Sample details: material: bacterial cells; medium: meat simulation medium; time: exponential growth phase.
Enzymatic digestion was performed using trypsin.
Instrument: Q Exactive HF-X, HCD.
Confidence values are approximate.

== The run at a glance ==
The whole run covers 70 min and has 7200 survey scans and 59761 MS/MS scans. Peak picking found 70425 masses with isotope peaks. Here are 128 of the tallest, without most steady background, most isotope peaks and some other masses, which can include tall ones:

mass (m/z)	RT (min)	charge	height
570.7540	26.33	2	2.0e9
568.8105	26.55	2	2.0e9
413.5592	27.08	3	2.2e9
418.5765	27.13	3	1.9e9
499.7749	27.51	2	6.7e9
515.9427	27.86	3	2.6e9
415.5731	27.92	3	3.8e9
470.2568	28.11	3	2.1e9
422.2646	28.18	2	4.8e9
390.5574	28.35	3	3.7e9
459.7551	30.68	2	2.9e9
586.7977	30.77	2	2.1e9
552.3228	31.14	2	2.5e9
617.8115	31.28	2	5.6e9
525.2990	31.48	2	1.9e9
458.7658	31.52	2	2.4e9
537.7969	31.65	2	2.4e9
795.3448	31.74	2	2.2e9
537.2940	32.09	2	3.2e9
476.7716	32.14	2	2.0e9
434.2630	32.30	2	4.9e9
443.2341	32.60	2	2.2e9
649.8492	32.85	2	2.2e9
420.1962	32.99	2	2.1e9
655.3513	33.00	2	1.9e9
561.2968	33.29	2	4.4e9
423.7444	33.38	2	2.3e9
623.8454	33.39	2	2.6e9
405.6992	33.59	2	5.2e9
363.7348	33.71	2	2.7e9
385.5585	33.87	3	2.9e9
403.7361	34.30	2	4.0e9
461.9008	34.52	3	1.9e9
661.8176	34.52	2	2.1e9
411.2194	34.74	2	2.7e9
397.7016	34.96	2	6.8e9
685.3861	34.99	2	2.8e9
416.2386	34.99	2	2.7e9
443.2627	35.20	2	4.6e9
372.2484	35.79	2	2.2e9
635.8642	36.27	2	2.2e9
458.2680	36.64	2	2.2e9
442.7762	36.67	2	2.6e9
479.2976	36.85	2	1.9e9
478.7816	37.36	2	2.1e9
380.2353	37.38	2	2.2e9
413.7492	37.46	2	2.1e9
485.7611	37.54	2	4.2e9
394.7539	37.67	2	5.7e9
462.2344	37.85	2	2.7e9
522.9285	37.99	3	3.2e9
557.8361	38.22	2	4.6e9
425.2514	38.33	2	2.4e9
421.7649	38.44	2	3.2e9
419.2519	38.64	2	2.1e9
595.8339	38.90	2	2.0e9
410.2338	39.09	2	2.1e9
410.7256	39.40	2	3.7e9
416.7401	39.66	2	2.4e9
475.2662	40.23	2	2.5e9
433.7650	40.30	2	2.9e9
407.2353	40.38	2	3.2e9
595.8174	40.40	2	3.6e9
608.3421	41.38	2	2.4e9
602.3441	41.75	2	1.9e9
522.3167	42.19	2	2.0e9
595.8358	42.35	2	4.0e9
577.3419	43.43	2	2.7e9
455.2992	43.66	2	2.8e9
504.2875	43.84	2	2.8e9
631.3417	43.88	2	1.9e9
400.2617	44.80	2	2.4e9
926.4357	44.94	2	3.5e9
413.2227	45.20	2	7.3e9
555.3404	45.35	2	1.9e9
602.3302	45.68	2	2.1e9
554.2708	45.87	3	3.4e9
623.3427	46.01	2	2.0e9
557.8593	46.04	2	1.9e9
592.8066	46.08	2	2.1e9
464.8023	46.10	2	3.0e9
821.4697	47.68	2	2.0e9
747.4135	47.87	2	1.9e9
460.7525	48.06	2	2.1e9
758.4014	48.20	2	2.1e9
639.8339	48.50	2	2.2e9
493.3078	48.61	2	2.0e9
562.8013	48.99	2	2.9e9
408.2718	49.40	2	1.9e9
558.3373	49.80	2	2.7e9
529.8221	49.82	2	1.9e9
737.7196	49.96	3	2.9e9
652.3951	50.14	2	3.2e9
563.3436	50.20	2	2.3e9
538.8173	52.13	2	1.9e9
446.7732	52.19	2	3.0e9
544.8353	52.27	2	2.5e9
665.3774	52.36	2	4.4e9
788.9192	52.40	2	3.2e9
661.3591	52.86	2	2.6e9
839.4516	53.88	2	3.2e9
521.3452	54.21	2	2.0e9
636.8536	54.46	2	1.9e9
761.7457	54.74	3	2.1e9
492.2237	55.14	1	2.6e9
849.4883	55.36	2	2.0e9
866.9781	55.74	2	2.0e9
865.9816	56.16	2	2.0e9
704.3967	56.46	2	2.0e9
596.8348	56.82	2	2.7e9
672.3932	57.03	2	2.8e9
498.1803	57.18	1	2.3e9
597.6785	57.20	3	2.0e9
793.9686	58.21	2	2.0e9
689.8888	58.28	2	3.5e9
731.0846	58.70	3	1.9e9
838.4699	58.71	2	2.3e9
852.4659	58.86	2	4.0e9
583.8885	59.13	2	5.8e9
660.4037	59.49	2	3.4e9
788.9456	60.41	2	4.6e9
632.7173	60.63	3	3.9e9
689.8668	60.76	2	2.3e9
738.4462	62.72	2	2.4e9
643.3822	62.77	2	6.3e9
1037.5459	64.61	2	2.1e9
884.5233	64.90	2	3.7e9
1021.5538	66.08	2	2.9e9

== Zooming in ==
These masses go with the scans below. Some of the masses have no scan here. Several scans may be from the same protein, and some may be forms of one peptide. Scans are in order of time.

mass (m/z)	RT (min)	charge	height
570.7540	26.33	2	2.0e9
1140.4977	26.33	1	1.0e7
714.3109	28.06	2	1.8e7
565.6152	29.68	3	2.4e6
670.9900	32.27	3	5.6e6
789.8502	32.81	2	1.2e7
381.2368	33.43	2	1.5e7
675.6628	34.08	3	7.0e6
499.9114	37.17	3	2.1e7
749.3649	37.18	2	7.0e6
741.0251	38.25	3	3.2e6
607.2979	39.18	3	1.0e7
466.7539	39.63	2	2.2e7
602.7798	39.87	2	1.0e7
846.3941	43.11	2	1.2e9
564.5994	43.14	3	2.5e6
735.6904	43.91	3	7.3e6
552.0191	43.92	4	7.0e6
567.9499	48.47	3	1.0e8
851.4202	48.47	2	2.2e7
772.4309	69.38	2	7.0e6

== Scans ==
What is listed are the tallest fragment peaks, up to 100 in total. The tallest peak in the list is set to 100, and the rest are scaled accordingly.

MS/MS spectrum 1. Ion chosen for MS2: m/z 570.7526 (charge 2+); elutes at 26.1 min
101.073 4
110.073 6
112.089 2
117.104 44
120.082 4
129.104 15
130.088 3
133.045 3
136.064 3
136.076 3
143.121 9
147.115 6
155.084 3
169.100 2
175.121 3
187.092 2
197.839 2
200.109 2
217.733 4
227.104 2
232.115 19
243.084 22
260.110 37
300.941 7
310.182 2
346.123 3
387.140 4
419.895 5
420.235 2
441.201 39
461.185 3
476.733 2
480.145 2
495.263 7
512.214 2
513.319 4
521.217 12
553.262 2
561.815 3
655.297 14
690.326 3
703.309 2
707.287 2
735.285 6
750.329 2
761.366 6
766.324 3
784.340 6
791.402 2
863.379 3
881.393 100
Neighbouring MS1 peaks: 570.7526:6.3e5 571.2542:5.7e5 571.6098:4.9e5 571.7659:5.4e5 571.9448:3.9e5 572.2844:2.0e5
Peak annotations: immonium Q 101.073, y1-H2O 129.104, y1-NH3 130.088, immonium C(cam) 133.045, immonium Y 136.076, y1 147.115, int. PE 227.104, a2 232.115, b2 260.110, y2 310.182, int. C[Carbamidomethyl]GQ 346.123, int. C[Carbamidomethyl]PE 387.140, y7++ 441.201, y4 495.263, y8-H2O++ 512.214, y8++ 521.217, y5 655.297, int. PEC[Carbamidomethyl]GQY 735.285, y6-H2O 766.324, y6 784.340, y7-H2O 863.379, y7 881.393
Possible identities:
* VC[Carbamidomethyl]PEC[Carbamidomethyl]GQYK, high, 99%

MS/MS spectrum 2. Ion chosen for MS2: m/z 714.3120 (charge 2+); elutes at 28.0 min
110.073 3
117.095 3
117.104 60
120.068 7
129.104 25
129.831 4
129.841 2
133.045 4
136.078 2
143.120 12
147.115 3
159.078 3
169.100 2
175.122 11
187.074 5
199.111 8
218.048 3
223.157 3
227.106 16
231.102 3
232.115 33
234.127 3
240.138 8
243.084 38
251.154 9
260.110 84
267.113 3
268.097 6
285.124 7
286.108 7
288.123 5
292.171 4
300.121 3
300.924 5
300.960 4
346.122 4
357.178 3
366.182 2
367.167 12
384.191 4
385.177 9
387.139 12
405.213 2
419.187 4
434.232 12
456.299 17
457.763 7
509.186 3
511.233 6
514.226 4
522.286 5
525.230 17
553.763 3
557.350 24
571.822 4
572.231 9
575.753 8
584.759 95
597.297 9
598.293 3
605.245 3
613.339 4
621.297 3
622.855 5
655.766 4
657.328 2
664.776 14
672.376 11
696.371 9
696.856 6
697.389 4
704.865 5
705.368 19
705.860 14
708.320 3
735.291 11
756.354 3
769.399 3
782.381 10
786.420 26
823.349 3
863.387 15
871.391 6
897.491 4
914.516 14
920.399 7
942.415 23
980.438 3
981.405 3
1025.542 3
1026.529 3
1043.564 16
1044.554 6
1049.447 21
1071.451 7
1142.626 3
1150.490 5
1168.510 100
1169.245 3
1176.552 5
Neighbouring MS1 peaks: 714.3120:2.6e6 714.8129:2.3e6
Relative to scan 1, this peptide measures about 287.12 Da heavier. The peaks in common include scan 1's b2. Shifted by that mass: scan 1's y1 to 434.232 (y4 here), y2 to 597.297 (y5 here), y4 to 782.381 (y7 here), y5 to 942.415 (y8 here), y6 to 1071.451 (y9 here).
Peak annotations: y1 120.068, immonium C(cam) 133.045, immonium Y 136.078, y2-H2O 231.102, a2 232.115, b2 260.110, y3-H2O 288.123, int. C[Carbamidomethyl]GQ 346.122, int. C[Carbamidomethyl]PE 387.139, y4 434.232, int. C[Carbamidomethyl]GQY 509.186, y10-H2O++ 575.753, y10++ 584.759, y5 597.297, y11-H2O++ 655.766, y11++ 664.776, int. PEC[Carbamidomethyl]GQY 735.291, y7 782.381, y8 942.415, y9 1071.451, y10 1168.510
Possible identities:
* VC[Carbamidomethyl]PEC[Carbamidomethyl]GQYKGET, high, 99%

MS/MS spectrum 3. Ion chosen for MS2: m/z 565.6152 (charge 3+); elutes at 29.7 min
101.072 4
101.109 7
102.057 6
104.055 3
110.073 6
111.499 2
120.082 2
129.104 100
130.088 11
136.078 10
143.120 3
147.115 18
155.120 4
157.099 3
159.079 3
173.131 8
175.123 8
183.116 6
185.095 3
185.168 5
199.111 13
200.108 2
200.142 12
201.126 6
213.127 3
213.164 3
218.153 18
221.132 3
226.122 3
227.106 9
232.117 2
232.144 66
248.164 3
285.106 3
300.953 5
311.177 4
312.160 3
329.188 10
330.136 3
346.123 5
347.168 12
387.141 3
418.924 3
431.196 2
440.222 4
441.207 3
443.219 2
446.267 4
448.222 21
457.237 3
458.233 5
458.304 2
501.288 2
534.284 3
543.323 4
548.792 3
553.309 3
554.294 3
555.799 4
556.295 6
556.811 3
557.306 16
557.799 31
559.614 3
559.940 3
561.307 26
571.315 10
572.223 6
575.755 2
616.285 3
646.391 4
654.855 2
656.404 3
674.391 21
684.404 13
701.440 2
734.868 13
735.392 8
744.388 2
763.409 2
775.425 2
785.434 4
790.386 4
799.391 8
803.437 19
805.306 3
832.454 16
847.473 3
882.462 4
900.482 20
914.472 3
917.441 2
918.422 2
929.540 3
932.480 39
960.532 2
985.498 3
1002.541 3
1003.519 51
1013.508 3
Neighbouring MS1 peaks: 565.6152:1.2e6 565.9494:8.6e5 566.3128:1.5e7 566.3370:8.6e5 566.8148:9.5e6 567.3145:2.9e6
Peak annotations: immonium Q 101.072, immonium K 101.109, immonium E 102.057, y1-H2O 129.104, y1-NH3 130.088, immonium Y 136.078, y1 147.115, a2 199.111, y2-H2O 200.142, y2-NH3 201.126, y2 218.153, b2 227.106, y3-H2O 329.188, int. C[Carbamidomethyl]GQ 346.123, b3 387.141, y4 446.267, y10-H2O++ 553.309, prec-H2O+++ 559.614, prec-NH3+++ 559.940, b5 572.223, b10++ 575.755, b11-H2O++ 616.285, y6 646.391, y12++ 654.855, y13++ 734.868, y7 775.425, y14-H2O++ 790.386, y14++ 799.391, y8 832.454
Possible identities:
* PEC[Carbamidomethyl]GQYKGETVVEAK, high, 99%

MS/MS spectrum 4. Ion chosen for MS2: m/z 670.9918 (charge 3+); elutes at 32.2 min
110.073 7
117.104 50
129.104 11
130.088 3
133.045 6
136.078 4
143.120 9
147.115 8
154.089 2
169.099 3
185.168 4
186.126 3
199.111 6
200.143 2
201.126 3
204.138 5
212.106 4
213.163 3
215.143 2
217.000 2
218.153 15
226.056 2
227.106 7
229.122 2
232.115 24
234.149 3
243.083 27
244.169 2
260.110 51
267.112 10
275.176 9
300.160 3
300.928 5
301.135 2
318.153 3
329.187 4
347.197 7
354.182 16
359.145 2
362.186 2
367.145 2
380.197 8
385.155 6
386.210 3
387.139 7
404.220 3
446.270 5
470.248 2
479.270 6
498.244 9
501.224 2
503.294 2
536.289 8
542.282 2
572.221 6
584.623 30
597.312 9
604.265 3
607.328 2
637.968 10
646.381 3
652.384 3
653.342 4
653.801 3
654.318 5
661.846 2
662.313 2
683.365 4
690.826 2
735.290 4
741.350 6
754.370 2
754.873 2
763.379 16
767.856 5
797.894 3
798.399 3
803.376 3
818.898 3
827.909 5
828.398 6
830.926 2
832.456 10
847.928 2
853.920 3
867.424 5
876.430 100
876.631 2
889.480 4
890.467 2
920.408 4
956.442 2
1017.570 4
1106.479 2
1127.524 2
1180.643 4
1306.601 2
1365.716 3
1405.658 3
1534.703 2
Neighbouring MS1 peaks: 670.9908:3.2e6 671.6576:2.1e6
Relative to scan 3, this peptide measures about 316.13 Da heavier. Recurring here: that scan's y1, y2, y4 and y6.
Peak annotations: y1-H2O 129.104, y1-NH3 130.088, immonium C(cam) 133.045, immonium Y 136.078, y1 147.115, y2-H2O 200.143, y2-NH3 201.126, y2 218.153, a2 232.115, b2 260.110, int. VEA 300.160, y3-H2O 329.187, y3 347.197, int. C[Carbamidomethyl]PE 387.139, y4 446.270, int. PEC[Carbamidomethyl]GQ 572.221, y15+++ 584.623, y16+++ 637.968, y6 646.381, y12++ 683.365, int. PEC[Carbamidomethyl]GQY 735.290, y13-H2O++ 754.370, y13-NH3++ 754.873, y13++ 763.379, y14-H2O++ 818.898, y14++ 827.909, y7 832.456, y15-H2O++ 867.424, y15++ 876.430, y8 889.480, y16++ 956.442, y9 1017.570, y10 1180.643, y12 1365.716
Possible identities:
* VC[Carbamidomethyl]PEC[Carbamidomethyl]GQYKGE[Carbamidomethyl]TVVEAK, medium, 65%
* VC[Carbamidomethyl]PEC[Carbamidomethyl]GQYK[Carbamidomethyl]GETVVEAK, very low, 20%

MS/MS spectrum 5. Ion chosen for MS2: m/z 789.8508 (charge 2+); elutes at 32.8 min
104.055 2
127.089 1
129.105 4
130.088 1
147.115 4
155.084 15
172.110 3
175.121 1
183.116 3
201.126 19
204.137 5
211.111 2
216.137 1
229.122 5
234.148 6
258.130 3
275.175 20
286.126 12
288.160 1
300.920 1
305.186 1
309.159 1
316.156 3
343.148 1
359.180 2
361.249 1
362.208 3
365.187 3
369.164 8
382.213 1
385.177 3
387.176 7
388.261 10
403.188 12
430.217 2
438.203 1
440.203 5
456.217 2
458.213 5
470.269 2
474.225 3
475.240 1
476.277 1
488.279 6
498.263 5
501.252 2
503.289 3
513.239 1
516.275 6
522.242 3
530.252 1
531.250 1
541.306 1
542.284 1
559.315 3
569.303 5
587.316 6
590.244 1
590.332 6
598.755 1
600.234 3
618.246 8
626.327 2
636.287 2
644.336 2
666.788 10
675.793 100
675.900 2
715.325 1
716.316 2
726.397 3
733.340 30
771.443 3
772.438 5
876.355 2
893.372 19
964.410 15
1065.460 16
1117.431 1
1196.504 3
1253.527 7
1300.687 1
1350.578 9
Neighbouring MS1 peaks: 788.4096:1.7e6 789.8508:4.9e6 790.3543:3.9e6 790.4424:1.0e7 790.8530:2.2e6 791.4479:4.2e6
Peak annotations: immonium M 104.055, int. PG-CO 127.089, y1-H2O 129.105, y1-NH3 130.088, y1 147.115, int. PG 155.084, a2 201.126, b2-H2O 211.111, y2-H2O 216.137, b2 229.122, y2 234.148, int. PGM 286.126, y3-NH3 288.160, y3 305.186, y4 362.208, b4-H2O 365.187, int. PGMT 387.176, int. PGMTA 458.213, y5 522.242, y11-NH3++ 590.244, y11++ 598.755, int. PGMTAC[Carbamidomethyl] 618.246, y6 636.287, y13-H2O++ 666.788, y13++ 675.793, y7-H2O 715.325, y7-NH3 716.316, y7 733.340, y8 893.372, y9 964.410, y10 1065.460, y11 1196.504, y12 1253.527, y13 1350.578
Possible identities:
* EVPGMTAC[Carbamidomethyl]PNC[Carbamidomethyl]GASK, high, 99%

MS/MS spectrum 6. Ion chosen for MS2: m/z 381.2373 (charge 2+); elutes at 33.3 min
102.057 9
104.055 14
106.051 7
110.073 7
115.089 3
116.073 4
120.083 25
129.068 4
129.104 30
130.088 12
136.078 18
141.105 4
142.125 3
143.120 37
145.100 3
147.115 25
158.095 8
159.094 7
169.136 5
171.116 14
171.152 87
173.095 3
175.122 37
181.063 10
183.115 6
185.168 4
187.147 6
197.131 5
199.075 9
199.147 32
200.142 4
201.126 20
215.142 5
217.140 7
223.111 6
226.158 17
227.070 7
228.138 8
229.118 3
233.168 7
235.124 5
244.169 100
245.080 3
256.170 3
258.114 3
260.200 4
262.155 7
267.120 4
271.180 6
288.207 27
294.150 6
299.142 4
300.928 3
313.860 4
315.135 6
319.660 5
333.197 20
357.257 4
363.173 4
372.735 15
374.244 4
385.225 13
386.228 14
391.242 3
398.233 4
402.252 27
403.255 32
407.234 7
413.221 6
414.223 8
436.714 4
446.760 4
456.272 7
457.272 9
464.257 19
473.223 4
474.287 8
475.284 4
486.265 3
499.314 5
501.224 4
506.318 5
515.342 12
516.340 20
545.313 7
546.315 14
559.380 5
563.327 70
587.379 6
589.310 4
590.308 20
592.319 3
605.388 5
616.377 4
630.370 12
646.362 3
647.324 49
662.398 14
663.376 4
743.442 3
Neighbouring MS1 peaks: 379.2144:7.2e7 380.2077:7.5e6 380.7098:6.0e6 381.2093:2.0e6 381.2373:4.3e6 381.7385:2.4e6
Peak annotations: y1-H2O 129.104, y1-NH3 130.088, immonium Y 136.078, y1 147.115, a2 171.152, b2 199.147, y2-H2O 226.158, y2 244.169, int. VVG 256.170, y3 407.234, y4 464.257, y5 563.327, y6 662.398
Possible identities:
* VVVGYPK, high, 99%

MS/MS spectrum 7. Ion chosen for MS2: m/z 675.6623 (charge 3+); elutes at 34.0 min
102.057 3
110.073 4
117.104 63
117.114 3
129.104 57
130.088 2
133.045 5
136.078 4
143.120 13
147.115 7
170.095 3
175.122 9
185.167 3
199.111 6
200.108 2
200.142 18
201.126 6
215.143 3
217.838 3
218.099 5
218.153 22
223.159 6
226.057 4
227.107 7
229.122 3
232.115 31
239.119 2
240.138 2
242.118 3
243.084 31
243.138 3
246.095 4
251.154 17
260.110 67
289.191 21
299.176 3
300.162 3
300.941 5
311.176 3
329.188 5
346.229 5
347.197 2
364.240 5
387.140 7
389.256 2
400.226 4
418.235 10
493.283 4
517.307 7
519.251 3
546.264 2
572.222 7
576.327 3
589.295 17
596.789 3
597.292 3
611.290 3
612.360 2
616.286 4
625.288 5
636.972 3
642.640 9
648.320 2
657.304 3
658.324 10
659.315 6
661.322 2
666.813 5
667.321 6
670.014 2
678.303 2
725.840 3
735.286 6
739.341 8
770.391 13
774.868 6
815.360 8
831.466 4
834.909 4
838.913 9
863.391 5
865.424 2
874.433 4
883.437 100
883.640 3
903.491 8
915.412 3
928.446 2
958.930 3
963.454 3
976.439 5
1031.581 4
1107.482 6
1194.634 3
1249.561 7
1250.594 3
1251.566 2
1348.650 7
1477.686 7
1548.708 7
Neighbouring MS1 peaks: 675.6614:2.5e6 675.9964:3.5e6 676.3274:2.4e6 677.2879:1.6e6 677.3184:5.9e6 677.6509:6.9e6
Relative to scan 2, the neutral mass is about 597.36 Da heavier. Shared peaks include scan 2's b2. Moved by the same mass, divided by the ion's charge: that scan's y4 to 1031.581 (y10 here), y10++ to 883.437 (y16++ here), y11++ to 963.454 (y17++ here).
Peak annotations: immonium E 102.057, immonium C(cam) 133.045, immonium Y 136.078, y2-H2O 200.142, y2-NH3 201.126, y2 218.153, a2 232.115, b2 260.110, y3 289.191, int. VEA 300.162, int. EAK-H2O 311.176, int. EAK 329.188, int. C[Carbamidomethyl]PE 387.140, y4-H2O 400.226, y4 418.235, y5 517.307, int. PEC[Carbamidomethyl]GQ 572.222, y16+++ 589.295, y17+++ 642.640, int. PEC[Carbamidomethyl]GQY 735.286, y14++ 770.391, y15++ 834.909, y16-H2O++ 874.433, y16++ 883.437, y9 903.491, y17++ 963.454, y10 1031.581
Possible identities:
* VC[Carbamidomethyl]PEC[Carbamidomethyl]GQYKGETVVEAKA, high, 99%

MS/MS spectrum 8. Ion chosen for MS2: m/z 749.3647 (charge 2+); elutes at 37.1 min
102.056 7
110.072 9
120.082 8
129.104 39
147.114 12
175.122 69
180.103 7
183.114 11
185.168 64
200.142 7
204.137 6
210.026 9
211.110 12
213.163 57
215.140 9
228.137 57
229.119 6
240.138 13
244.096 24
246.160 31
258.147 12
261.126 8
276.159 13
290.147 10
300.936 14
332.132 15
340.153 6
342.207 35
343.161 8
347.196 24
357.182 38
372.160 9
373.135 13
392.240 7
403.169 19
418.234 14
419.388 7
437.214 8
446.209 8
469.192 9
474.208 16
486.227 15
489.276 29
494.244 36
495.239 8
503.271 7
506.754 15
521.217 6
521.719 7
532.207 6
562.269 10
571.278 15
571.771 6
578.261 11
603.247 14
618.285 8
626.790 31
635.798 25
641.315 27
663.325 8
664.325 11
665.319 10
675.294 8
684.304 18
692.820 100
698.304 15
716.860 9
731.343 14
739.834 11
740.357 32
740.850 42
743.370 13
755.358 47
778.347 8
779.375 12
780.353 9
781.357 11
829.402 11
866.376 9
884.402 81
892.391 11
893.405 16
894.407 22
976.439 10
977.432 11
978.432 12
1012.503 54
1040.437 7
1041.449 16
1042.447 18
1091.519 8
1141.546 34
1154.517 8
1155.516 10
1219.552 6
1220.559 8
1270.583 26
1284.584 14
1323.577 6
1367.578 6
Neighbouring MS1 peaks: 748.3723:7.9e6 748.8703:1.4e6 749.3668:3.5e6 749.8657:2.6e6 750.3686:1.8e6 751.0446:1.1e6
Peak annotations: immonium E 102.056, immonium F 120.082, y1 175.122, a2 200.142, b2-NH3 211.110, b2 228.137, int. EK-H2O 240.138, int. NE 244.096, int. EK 258.147, y2 290.147, b3-NH3 340.153, b3 357.182, b4 486.227, y4 494.244, y8++ 506.754, y9-H2O++ 562.269, y9++ 571.278, y10-H2O++ 626.790, y10++ 635.798, y5 641.315, y11-NH3++ 684.304, y11++ 692.820, prec-H2O++ 740.357, prec-NH3++ 740.850, b6 743.370, y6 755.358, y7 884.402, y8 1012.503, y9 1141.546, y10 1270.583
Possible identities:
* INEEKENFGFDR, high, 99%

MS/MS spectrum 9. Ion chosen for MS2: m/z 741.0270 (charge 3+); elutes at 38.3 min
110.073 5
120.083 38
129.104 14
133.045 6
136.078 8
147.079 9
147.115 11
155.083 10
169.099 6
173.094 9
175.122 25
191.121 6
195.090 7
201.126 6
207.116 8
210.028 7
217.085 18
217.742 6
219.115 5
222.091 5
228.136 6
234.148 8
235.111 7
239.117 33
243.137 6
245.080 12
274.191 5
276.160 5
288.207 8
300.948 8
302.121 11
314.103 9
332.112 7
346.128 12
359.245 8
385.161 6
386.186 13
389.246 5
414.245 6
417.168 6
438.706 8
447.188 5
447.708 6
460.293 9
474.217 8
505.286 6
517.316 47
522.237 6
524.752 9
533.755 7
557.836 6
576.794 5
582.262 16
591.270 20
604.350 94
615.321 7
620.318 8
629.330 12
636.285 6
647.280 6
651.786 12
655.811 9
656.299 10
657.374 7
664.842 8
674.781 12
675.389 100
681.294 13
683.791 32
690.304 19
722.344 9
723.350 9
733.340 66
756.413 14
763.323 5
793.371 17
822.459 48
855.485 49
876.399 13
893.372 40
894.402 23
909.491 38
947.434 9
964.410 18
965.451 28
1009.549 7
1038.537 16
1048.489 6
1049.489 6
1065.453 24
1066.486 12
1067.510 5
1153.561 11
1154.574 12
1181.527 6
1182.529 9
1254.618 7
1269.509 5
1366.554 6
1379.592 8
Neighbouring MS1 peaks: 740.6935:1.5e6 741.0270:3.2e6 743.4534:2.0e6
Compared with scan 5, this peptide measures about 642.37 Da heavier. The peaks in common include scan 5's y1, y2, y5, y6, y7, y8, y9 and y10.
Peak annotations: immonium H 110.073, immonium F 120.083, y1-H2O 129.104, immonium C(cam) 133.045, y1 147.115, y4-NH3++ 173.094, y2 234.148, b2 239.117, int. PGM[Oxidation] 302.121, b3 386.186, y8++ 447.188, b9++ 505.286, y5 522.237, b11-H2O++ 620.318, b11++ 629.330, y6 636.285, y13-CH4SO++ 651.786, b12++ 664.842, y13-H2O++ 674.781, y13++ 683.791, y7 733.340, b6 756.413, b7 855.485, y8 893.372, y9 964.410, b9 1009.549, y10 1065.453, y12 1269.509, y13 1366.554
Possible identities:
* THFKLEVPGM[Oxidation]TAC[Carbamidomethyl]PNC[Carbamidomethyl]GASK, fairly high, 90%

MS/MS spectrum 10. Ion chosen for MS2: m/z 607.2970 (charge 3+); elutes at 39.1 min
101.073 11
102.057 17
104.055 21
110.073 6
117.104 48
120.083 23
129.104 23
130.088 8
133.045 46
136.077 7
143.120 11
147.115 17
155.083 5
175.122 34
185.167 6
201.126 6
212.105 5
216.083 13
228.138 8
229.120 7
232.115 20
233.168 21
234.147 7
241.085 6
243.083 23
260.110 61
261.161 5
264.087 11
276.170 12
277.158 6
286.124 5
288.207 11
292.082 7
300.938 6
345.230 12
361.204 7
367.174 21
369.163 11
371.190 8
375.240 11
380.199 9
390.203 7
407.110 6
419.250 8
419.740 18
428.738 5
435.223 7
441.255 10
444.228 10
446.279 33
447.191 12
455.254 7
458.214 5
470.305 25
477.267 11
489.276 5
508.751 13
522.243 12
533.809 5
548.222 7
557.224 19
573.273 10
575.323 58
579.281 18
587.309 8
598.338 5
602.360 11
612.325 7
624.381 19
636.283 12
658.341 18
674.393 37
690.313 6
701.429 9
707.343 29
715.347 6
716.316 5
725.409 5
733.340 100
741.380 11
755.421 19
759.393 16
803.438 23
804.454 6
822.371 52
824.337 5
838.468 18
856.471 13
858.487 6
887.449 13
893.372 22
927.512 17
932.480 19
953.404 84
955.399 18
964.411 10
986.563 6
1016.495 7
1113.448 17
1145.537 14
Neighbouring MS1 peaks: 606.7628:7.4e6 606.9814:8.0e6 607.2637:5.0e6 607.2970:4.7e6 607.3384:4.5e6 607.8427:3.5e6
Against scan 5, this peptide measures about 241.18 Da heavier. Shared peaks include that scan's y1, y2, y5, y6, y7, y8 and y9. Moved by the same mass: that scan's b2 to 470.305 (b4 here).
Peak annotations: immonium E 102.057, immonium M 104.055, y1-H2O 129.104, y1-NH3 130.088, immonium C(cam) 133.045, y1 147.115, y2 234.147, int. PGM 286.124, y7++ 367.174, b8++ 428.738, y8++ 447.191, b9-H2O++ 455.254, int. PGMTA 458.214, b4 470.305, y5 522.243, b6 624.381, y6 636.283, y7-NH3 716.316, y7 733.340, b7 755.421, b8-H2O 838.468, b8 856.471, y8 893.372, b9 927.512, y9 964.411
Possible identities:
* KLEVPGMTAC[Carbamidomethyl]PNC[Carbamidomethyl]GASK, high, 99%

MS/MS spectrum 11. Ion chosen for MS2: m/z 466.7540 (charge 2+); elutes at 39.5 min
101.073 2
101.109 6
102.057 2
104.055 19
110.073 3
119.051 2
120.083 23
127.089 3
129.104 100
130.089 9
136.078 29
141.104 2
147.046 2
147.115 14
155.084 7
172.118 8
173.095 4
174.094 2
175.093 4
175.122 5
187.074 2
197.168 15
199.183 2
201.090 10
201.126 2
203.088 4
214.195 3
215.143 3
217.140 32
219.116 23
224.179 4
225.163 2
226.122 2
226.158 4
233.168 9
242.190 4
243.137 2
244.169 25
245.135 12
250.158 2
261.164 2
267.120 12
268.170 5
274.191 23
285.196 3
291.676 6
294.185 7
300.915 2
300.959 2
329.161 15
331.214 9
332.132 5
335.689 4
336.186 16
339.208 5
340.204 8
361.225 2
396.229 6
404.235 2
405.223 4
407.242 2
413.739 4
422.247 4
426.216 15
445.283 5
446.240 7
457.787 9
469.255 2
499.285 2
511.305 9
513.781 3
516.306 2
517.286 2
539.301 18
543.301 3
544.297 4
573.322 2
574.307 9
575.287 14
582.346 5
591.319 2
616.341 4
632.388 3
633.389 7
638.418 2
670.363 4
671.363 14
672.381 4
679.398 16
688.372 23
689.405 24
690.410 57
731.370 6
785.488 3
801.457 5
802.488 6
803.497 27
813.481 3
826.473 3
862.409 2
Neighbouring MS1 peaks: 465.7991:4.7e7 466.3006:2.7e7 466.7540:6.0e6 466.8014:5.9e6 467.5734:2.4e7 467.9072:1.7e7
Peak annotations: immonium E 102.057, immonium M 104.055, y1 175.122, a2 217.140, b2 245.135, y2 274.191, y4 446.240, b4-H2O 469.255, y5 575.287, y6-H2O 670.363, y6 688.372, y7 801.457
Possible identities:
* MLIEGDVR, high, 99%
Further peaks fit a co-eluting peptide: RGDPLMDGSIDPK, charge 3, m/z 467.57; its peaks: y1 147.115, y2 244.169, b3 329.161, b4 426.216, b5 539.301, y6 616.341, y7 731.370, y8 862.409

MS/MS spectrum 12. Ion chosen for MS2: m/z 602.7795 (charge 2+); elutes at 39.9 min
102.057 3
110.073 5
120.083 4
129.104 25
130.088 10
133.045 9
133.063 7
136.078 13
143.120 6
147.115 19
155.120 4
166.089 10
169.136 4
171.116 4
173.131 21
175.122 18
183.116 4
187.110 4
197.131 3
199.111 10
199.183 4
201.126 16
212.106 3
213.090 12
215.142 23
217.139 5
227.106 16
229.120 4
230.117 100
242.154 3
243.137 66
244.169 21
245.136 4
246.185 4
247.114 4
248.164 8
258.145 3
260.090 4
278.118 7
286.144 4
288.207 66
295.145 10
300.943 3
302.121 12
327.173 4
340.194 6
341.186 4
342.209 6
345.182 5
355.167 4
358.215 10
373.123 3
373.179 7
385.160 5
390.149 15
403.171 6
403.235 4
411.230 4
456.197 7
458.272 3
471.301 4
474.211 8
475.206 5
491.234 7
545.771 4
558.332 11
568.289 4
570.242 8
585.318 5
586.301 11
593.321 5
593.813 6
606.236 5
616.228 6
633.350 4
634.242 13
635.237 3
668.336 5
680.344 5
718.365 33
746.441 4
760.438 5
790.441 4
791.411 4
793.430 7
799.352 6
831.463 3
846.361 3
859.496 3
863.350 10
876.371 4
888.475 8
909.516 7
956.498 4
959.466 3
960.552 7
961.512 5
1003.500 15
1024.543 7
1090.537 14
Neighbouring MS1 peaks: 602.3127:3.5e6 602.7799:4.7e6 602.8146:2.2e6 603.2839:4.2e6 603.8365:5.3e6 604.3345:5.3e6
Peak annotations: immonium E 102.057, immonium C(cam) 133.045, y1 133.063, y2-H2O 212.106, y2-NH3 213.090, a2 215.142, y2 230.117, b2 243.137, int. PGM[Oxidation] 302.121, b3 342.209, y3-NH3 373.123, y3 390.149, int. PGM[Oxidation]T 403.171, int. PGM[Oxidation]TA 474.211, int. PGM[Oxidation]TAC[Carbamidomethyl] 634.242, y8-CH4SO 799.352, y8 863.350
Possible identities:
* LEVPGM[Oxidation]TAC[Carbamidomethyl]PN, medium, 80%
* LEVP[Oxidation]GMTAC[Carbamidomethyl]PN, very low, 15%

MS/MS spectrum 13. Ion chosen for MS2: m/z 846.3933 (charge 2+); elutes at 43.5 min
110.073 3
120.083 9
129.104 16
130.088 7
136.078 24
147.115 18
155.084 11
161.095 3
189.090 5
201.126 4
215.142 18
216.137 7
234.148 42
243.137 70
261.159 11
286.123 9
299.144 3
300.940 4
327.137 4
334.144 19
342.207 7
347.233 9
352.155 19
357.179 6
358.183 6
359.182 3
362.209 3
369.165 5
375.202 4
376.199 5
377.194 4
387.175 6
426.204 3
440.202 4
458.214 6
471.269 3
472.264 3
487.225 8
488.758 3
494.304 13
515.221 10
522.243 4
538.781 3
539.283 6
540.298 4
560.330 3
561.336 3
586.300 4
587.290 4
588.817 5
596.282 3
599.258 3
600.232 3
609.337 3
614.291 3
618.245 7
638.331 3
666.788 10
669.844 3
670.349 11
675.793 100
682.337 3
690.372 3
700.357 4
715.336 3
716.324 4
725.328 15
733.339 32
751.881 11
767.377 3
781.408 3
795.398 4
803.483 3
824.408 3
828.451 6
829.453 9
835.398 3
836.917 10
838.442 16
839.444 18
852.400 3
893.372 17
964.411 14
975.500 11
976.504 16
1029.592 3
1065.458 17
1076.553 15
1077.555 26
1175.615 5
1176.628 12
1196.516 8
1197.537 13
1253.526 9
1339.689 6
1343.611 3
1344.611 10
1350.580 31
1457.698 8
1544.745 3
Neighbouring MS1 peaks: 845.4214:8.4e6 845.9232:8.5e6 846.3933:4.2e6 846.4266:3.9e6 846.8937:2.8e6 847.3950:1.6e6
Against scan 5, the neutral mass is about 113.08 Da heavier. Shared peaks include that scan's y5, y7, y8, y9, y10, y12, y13 and y13++. Moved by the same mass: that scan's b2 to 342.207 (b3 here).
Peak annotations: y1-H2O 129.104, y1-NH3 130.088, y1 147.115, int. PG 155.084, a2 215.142, y2-H2O 216.137, y2 234.148, b2 243.137, int. PGM 286.123, b3 342.207, y4 362.209, int. PGMT 387.175, int. PGMTA 458.214, y5 522.243, int. PGMTAC[Carbamidomethyl] 618.245, y13-H2O++ 666.788, y13++ 675.793, y7-H2O 715.336, y14-H2O++ 716.324, y14++ 725.328, y7 733.339, b8-H2O 781.408, y8 893.372, y9 964.411, y10 1065.458, y12 1253.526, y13 1350.580
Possible identities:
* LEVPGMTAC[Carbamidomethyl]PNC[Carbamidomethyl]GASK, high, 99%

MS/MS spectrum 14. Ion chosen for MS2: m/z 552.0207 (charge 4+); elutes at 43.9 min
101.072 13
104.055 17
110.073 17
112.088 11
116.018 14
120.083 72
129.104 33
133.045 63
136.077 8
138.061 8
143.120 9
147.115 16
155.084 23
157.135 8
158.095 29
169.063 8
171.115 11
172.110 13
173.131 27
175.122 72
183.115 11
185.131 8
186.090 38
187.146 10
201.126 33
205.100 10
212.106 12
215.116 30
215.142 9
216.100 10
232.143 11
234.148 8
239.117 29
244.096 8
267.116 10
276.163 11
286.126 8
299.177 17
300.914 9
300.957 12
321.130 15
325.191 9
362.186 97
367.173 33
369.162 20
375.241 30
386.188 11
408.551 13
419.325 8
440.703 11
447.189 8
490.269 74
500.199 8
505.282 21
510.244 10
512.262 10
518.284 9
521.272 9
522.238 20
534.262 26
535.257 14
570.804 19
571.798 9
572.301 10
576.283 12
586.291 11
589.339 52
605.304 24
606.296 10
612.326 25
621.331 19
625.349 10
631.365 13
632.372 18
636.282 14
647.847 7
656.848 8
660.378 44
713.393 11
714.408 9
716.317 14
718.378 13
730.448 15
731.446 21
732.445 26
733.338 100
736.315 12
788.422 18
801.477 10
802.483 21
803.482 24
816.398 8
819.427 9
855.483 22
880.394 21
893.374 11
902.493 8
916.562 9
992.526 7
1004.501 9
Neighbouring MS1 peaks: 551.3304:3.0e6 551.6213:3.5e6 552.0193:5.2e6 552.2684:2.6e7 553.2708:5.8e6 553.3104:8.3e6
Compared with scan 9, the neutral mass is about 16.01 Da lighter. Recurring here: that scan's b9++, y1, y2, y5, y6, y7, y8 and y8++. Moved by the same mass, divided by the ion's charge: that scan's b11++ to 621.331, b12++ to 656.848.
Peak annotations: immonium M 104.055, immonium H 110.073, immonium F 120.083, y1-H2O 129.104, immonium C(cam) 133.045, y1 147.115, int. GAS 216.100, y2 234.148, b2 239.117, int. PGM 286.126, y7++ 367.173, b3 386.188, y8++ 447.189, int. PNC[Carbamidomethyl]GA 500.199, b9++ 505.282, y5 522.238, b10++ 570.804, b11-H2O++ 612.326, b11++ 621.331, y6 636.282, b12-H2O++ 647.847, b12++ 656.848, y7-NH3 716.317, y7 733.338, b7 855.483, y8 893.374, b9-NH3 992.526
Possible identities:
* THFKLEVPGMTAC[Carbamidomethyl]PNC[Carbamidomethyl]GASK, high, 99%

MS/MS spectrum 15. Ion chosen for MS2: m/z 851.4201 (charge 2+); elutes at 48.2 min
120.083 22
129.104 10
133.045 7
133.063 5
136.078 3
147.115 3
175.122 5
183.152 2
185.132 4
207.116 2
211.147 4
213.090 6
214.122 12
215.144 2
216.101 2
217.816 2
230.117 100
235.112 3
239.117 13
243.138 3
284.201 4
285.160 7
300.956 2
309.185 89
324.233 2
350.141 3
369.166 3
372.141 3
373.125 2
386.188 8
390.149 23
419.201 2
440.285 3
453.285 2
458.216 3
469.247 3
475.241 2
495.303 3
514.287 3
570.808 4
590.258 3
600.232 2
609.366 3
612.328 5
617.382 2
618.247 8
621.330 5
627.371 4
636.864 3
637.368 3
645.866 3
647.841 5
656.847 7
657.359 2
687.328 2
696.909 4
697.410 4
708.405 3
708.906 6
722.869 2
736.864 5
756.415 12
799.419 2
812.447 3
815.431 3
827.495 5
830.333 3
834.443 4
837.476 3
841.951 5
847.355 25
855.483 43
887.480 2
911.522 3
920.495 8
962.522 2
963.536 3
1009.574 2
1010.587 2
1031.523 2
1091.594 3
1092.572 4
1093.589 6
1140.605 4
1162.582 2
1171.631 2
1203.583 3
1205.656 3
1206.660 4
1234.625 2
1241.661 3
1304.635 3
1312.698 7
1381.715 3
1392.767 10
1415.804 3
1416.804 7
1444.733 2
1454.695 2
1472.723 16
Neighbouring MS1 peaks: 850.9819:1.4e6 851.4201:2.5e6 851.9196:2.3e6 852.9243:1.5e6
Against scan 14, this peptide measures about 503.23 Da lighter. The peaks in common include that scan's b2, b3, b7, b10++, b11++ and b12++. Moved by the same mass: that scan's y7 to 230.117 (y2 here), y8 to 390.149 (y3 here).
Peak annotations: immonium F 120.083, immonium C(cam) 133.045, y1 133.063, y2-NH3 213.090, int. LE-CO 215.144, y2 230.117, b2 239.117, int. LE 243.138, y3-H2O 372.141, y3-NH3 373.125, b3 386.188, y3 390.149, int. PGMTA 458.216, b4 514.287, b10++ 570.808, b5-H2O 609.366, b11-H2O++ 612.328, int. PGMTAC[Carbamidomethyl] 618.247, b11++ 621.330, b5 627.371, b12-H2O++ 647.841, b12++ 656.847, b13++ 736.864, b6 756.415, a7 827.495, y8-NH3 830.333, b7-H2O 837.476, y8 847.355, b7 855.483, b10 1140.605, b11 1241.661, b12 1312.698, a13 1444.733, b13 1472.723
Possible identities:
* THFKLEVPGMTAC[Carbamidomethyl]PN, high, 99%

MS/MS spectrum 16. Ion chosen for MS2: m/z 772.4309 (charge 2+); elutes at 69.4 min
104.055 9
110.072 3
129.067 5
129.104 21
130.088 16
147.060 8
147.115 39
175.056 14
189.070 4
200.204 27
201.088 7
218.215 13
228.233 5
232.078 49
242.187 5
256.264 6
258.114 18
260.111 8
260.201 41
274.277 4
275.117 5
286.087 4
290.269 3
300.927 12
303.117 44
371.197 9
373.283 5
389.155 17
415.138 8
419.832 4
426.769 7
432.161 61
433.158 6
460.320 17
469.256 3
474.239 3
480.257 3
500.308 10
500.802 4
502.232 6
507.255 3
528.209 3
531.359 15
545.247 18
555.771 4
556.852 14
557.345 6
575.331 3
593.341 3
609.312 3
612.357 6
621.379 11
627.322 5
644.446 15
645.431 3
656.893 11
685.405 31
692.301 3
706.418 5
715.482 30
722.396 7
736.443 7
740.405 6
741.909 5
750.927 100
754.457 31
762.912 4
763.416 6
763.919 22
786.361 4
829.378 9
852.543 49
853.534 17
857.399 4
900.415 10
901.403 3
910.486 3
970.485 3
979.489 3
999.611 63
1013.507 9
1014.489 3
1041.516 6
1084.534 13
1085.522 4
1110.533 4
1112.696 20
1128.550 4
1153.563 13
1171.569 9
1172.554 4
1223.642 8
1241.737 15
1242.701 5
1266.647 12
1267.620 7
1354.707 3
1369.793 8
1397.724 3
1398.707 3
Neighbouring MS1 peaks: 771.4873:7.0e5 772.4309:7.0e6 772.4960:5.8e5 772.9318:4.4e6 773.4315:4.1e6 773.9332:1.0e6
Peak annotations: none made
Possible identities: no reliable match

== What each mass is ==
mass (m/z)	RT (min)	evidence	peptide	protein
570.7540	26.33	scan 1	VC[Carbamidomethyl]PEC[Carbamidomethyl]GQYK	rpmF
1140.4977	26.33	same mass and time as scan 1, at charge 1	VC[Carbamidomethyl]PEC[Carbamidomethyl]GQYK	rpmF
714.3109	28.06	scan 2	VC[Carbamidomethyl]PEC[Carbamidomethyl]GQYKGET	rpmF
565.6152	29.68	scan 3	PEC[Carbamidomethyl]GQYKGETVVEAK	rpmF
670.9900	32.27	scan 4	VC[Carbamidomethyl]PEC[Carbamidomethyl]GQYKGE[Carbamidomethyl]TVVEAK (site uncertain)	rpmF
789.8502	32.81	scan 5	EVPGMTAC[Carbamidomethyl]PNC[Carbamidomethyl]GASK	rpmF
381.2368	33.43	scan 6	VVVGYPK	rsmF
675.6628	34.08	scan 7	VC[Carbamidomethyl]PEC[Carbamidomethyl]GQYKGETVVEAKA	rpmF
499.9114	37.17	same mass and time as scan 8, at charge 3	INEEKENFGFDR	rsmF
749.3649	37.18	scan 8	INEEKENFGFDR	rsmF
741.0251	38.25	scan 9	THFKLEVPGM[Oxidation]TAC[Carbamidomethyl]PNC[Carbamidomethyl]GASK	rpmF
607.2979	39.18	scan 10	KLEVPGMTAC[Carbamidomethyl]PNC[Carbamidomethyl]GASK	rpmF
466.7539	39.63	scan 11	MLIEGDVR	rsmF
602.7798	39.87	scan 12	LEVPGM[Oxidation]TAC[Carbamidomethyl]PN (site uncertain)	rpmF
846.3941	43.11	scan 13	LEVPGMTAC[Carbamidomethyl]PNC[Carbamidomethyl]GASK	rpmF
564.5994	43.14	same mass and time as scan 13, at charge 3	LEVPGMTAC[Carbamidomethyl]PNC[Carbamidomethyl]GASK	rpmF
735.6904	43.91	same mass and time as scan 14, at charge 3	THFKLEVPGMTAC[Carbamidomethyl]PNC[Carbamidomethyl]GASK	rpmF
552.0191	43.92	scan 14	THFKLEVPGMTAC[Carbamidomethyl]PNC[Carbamidomethyl]GASK	rpmF
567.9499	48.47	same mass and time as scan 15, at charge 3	THFKLEVPGMTAC[Carbamidomethyl]PN	rpmF
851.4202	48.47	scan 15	THFKLEVPGMTAC[Carbamidomethyl]PN	rpmF
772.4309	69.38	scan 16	no label	-

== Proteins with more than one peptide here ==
- Scans 1, 2, 3, 4, 5, 7, 9, 10, 12, 13, 14 and 15: 11 peptides of Large ribosomal subunit protein bL32 (rpmF, A0A1D2KPS4). These scans cover residues 18-37 and 42-59 of its 59 residues.
- Scans 6, 8 and 11: 3 peptides of Putative pre-16S rRNA nuclease (rsmF, A0A1D2KAB7). These scans cover residues 33-44, 57-63 and 106-113 of its 138 residues.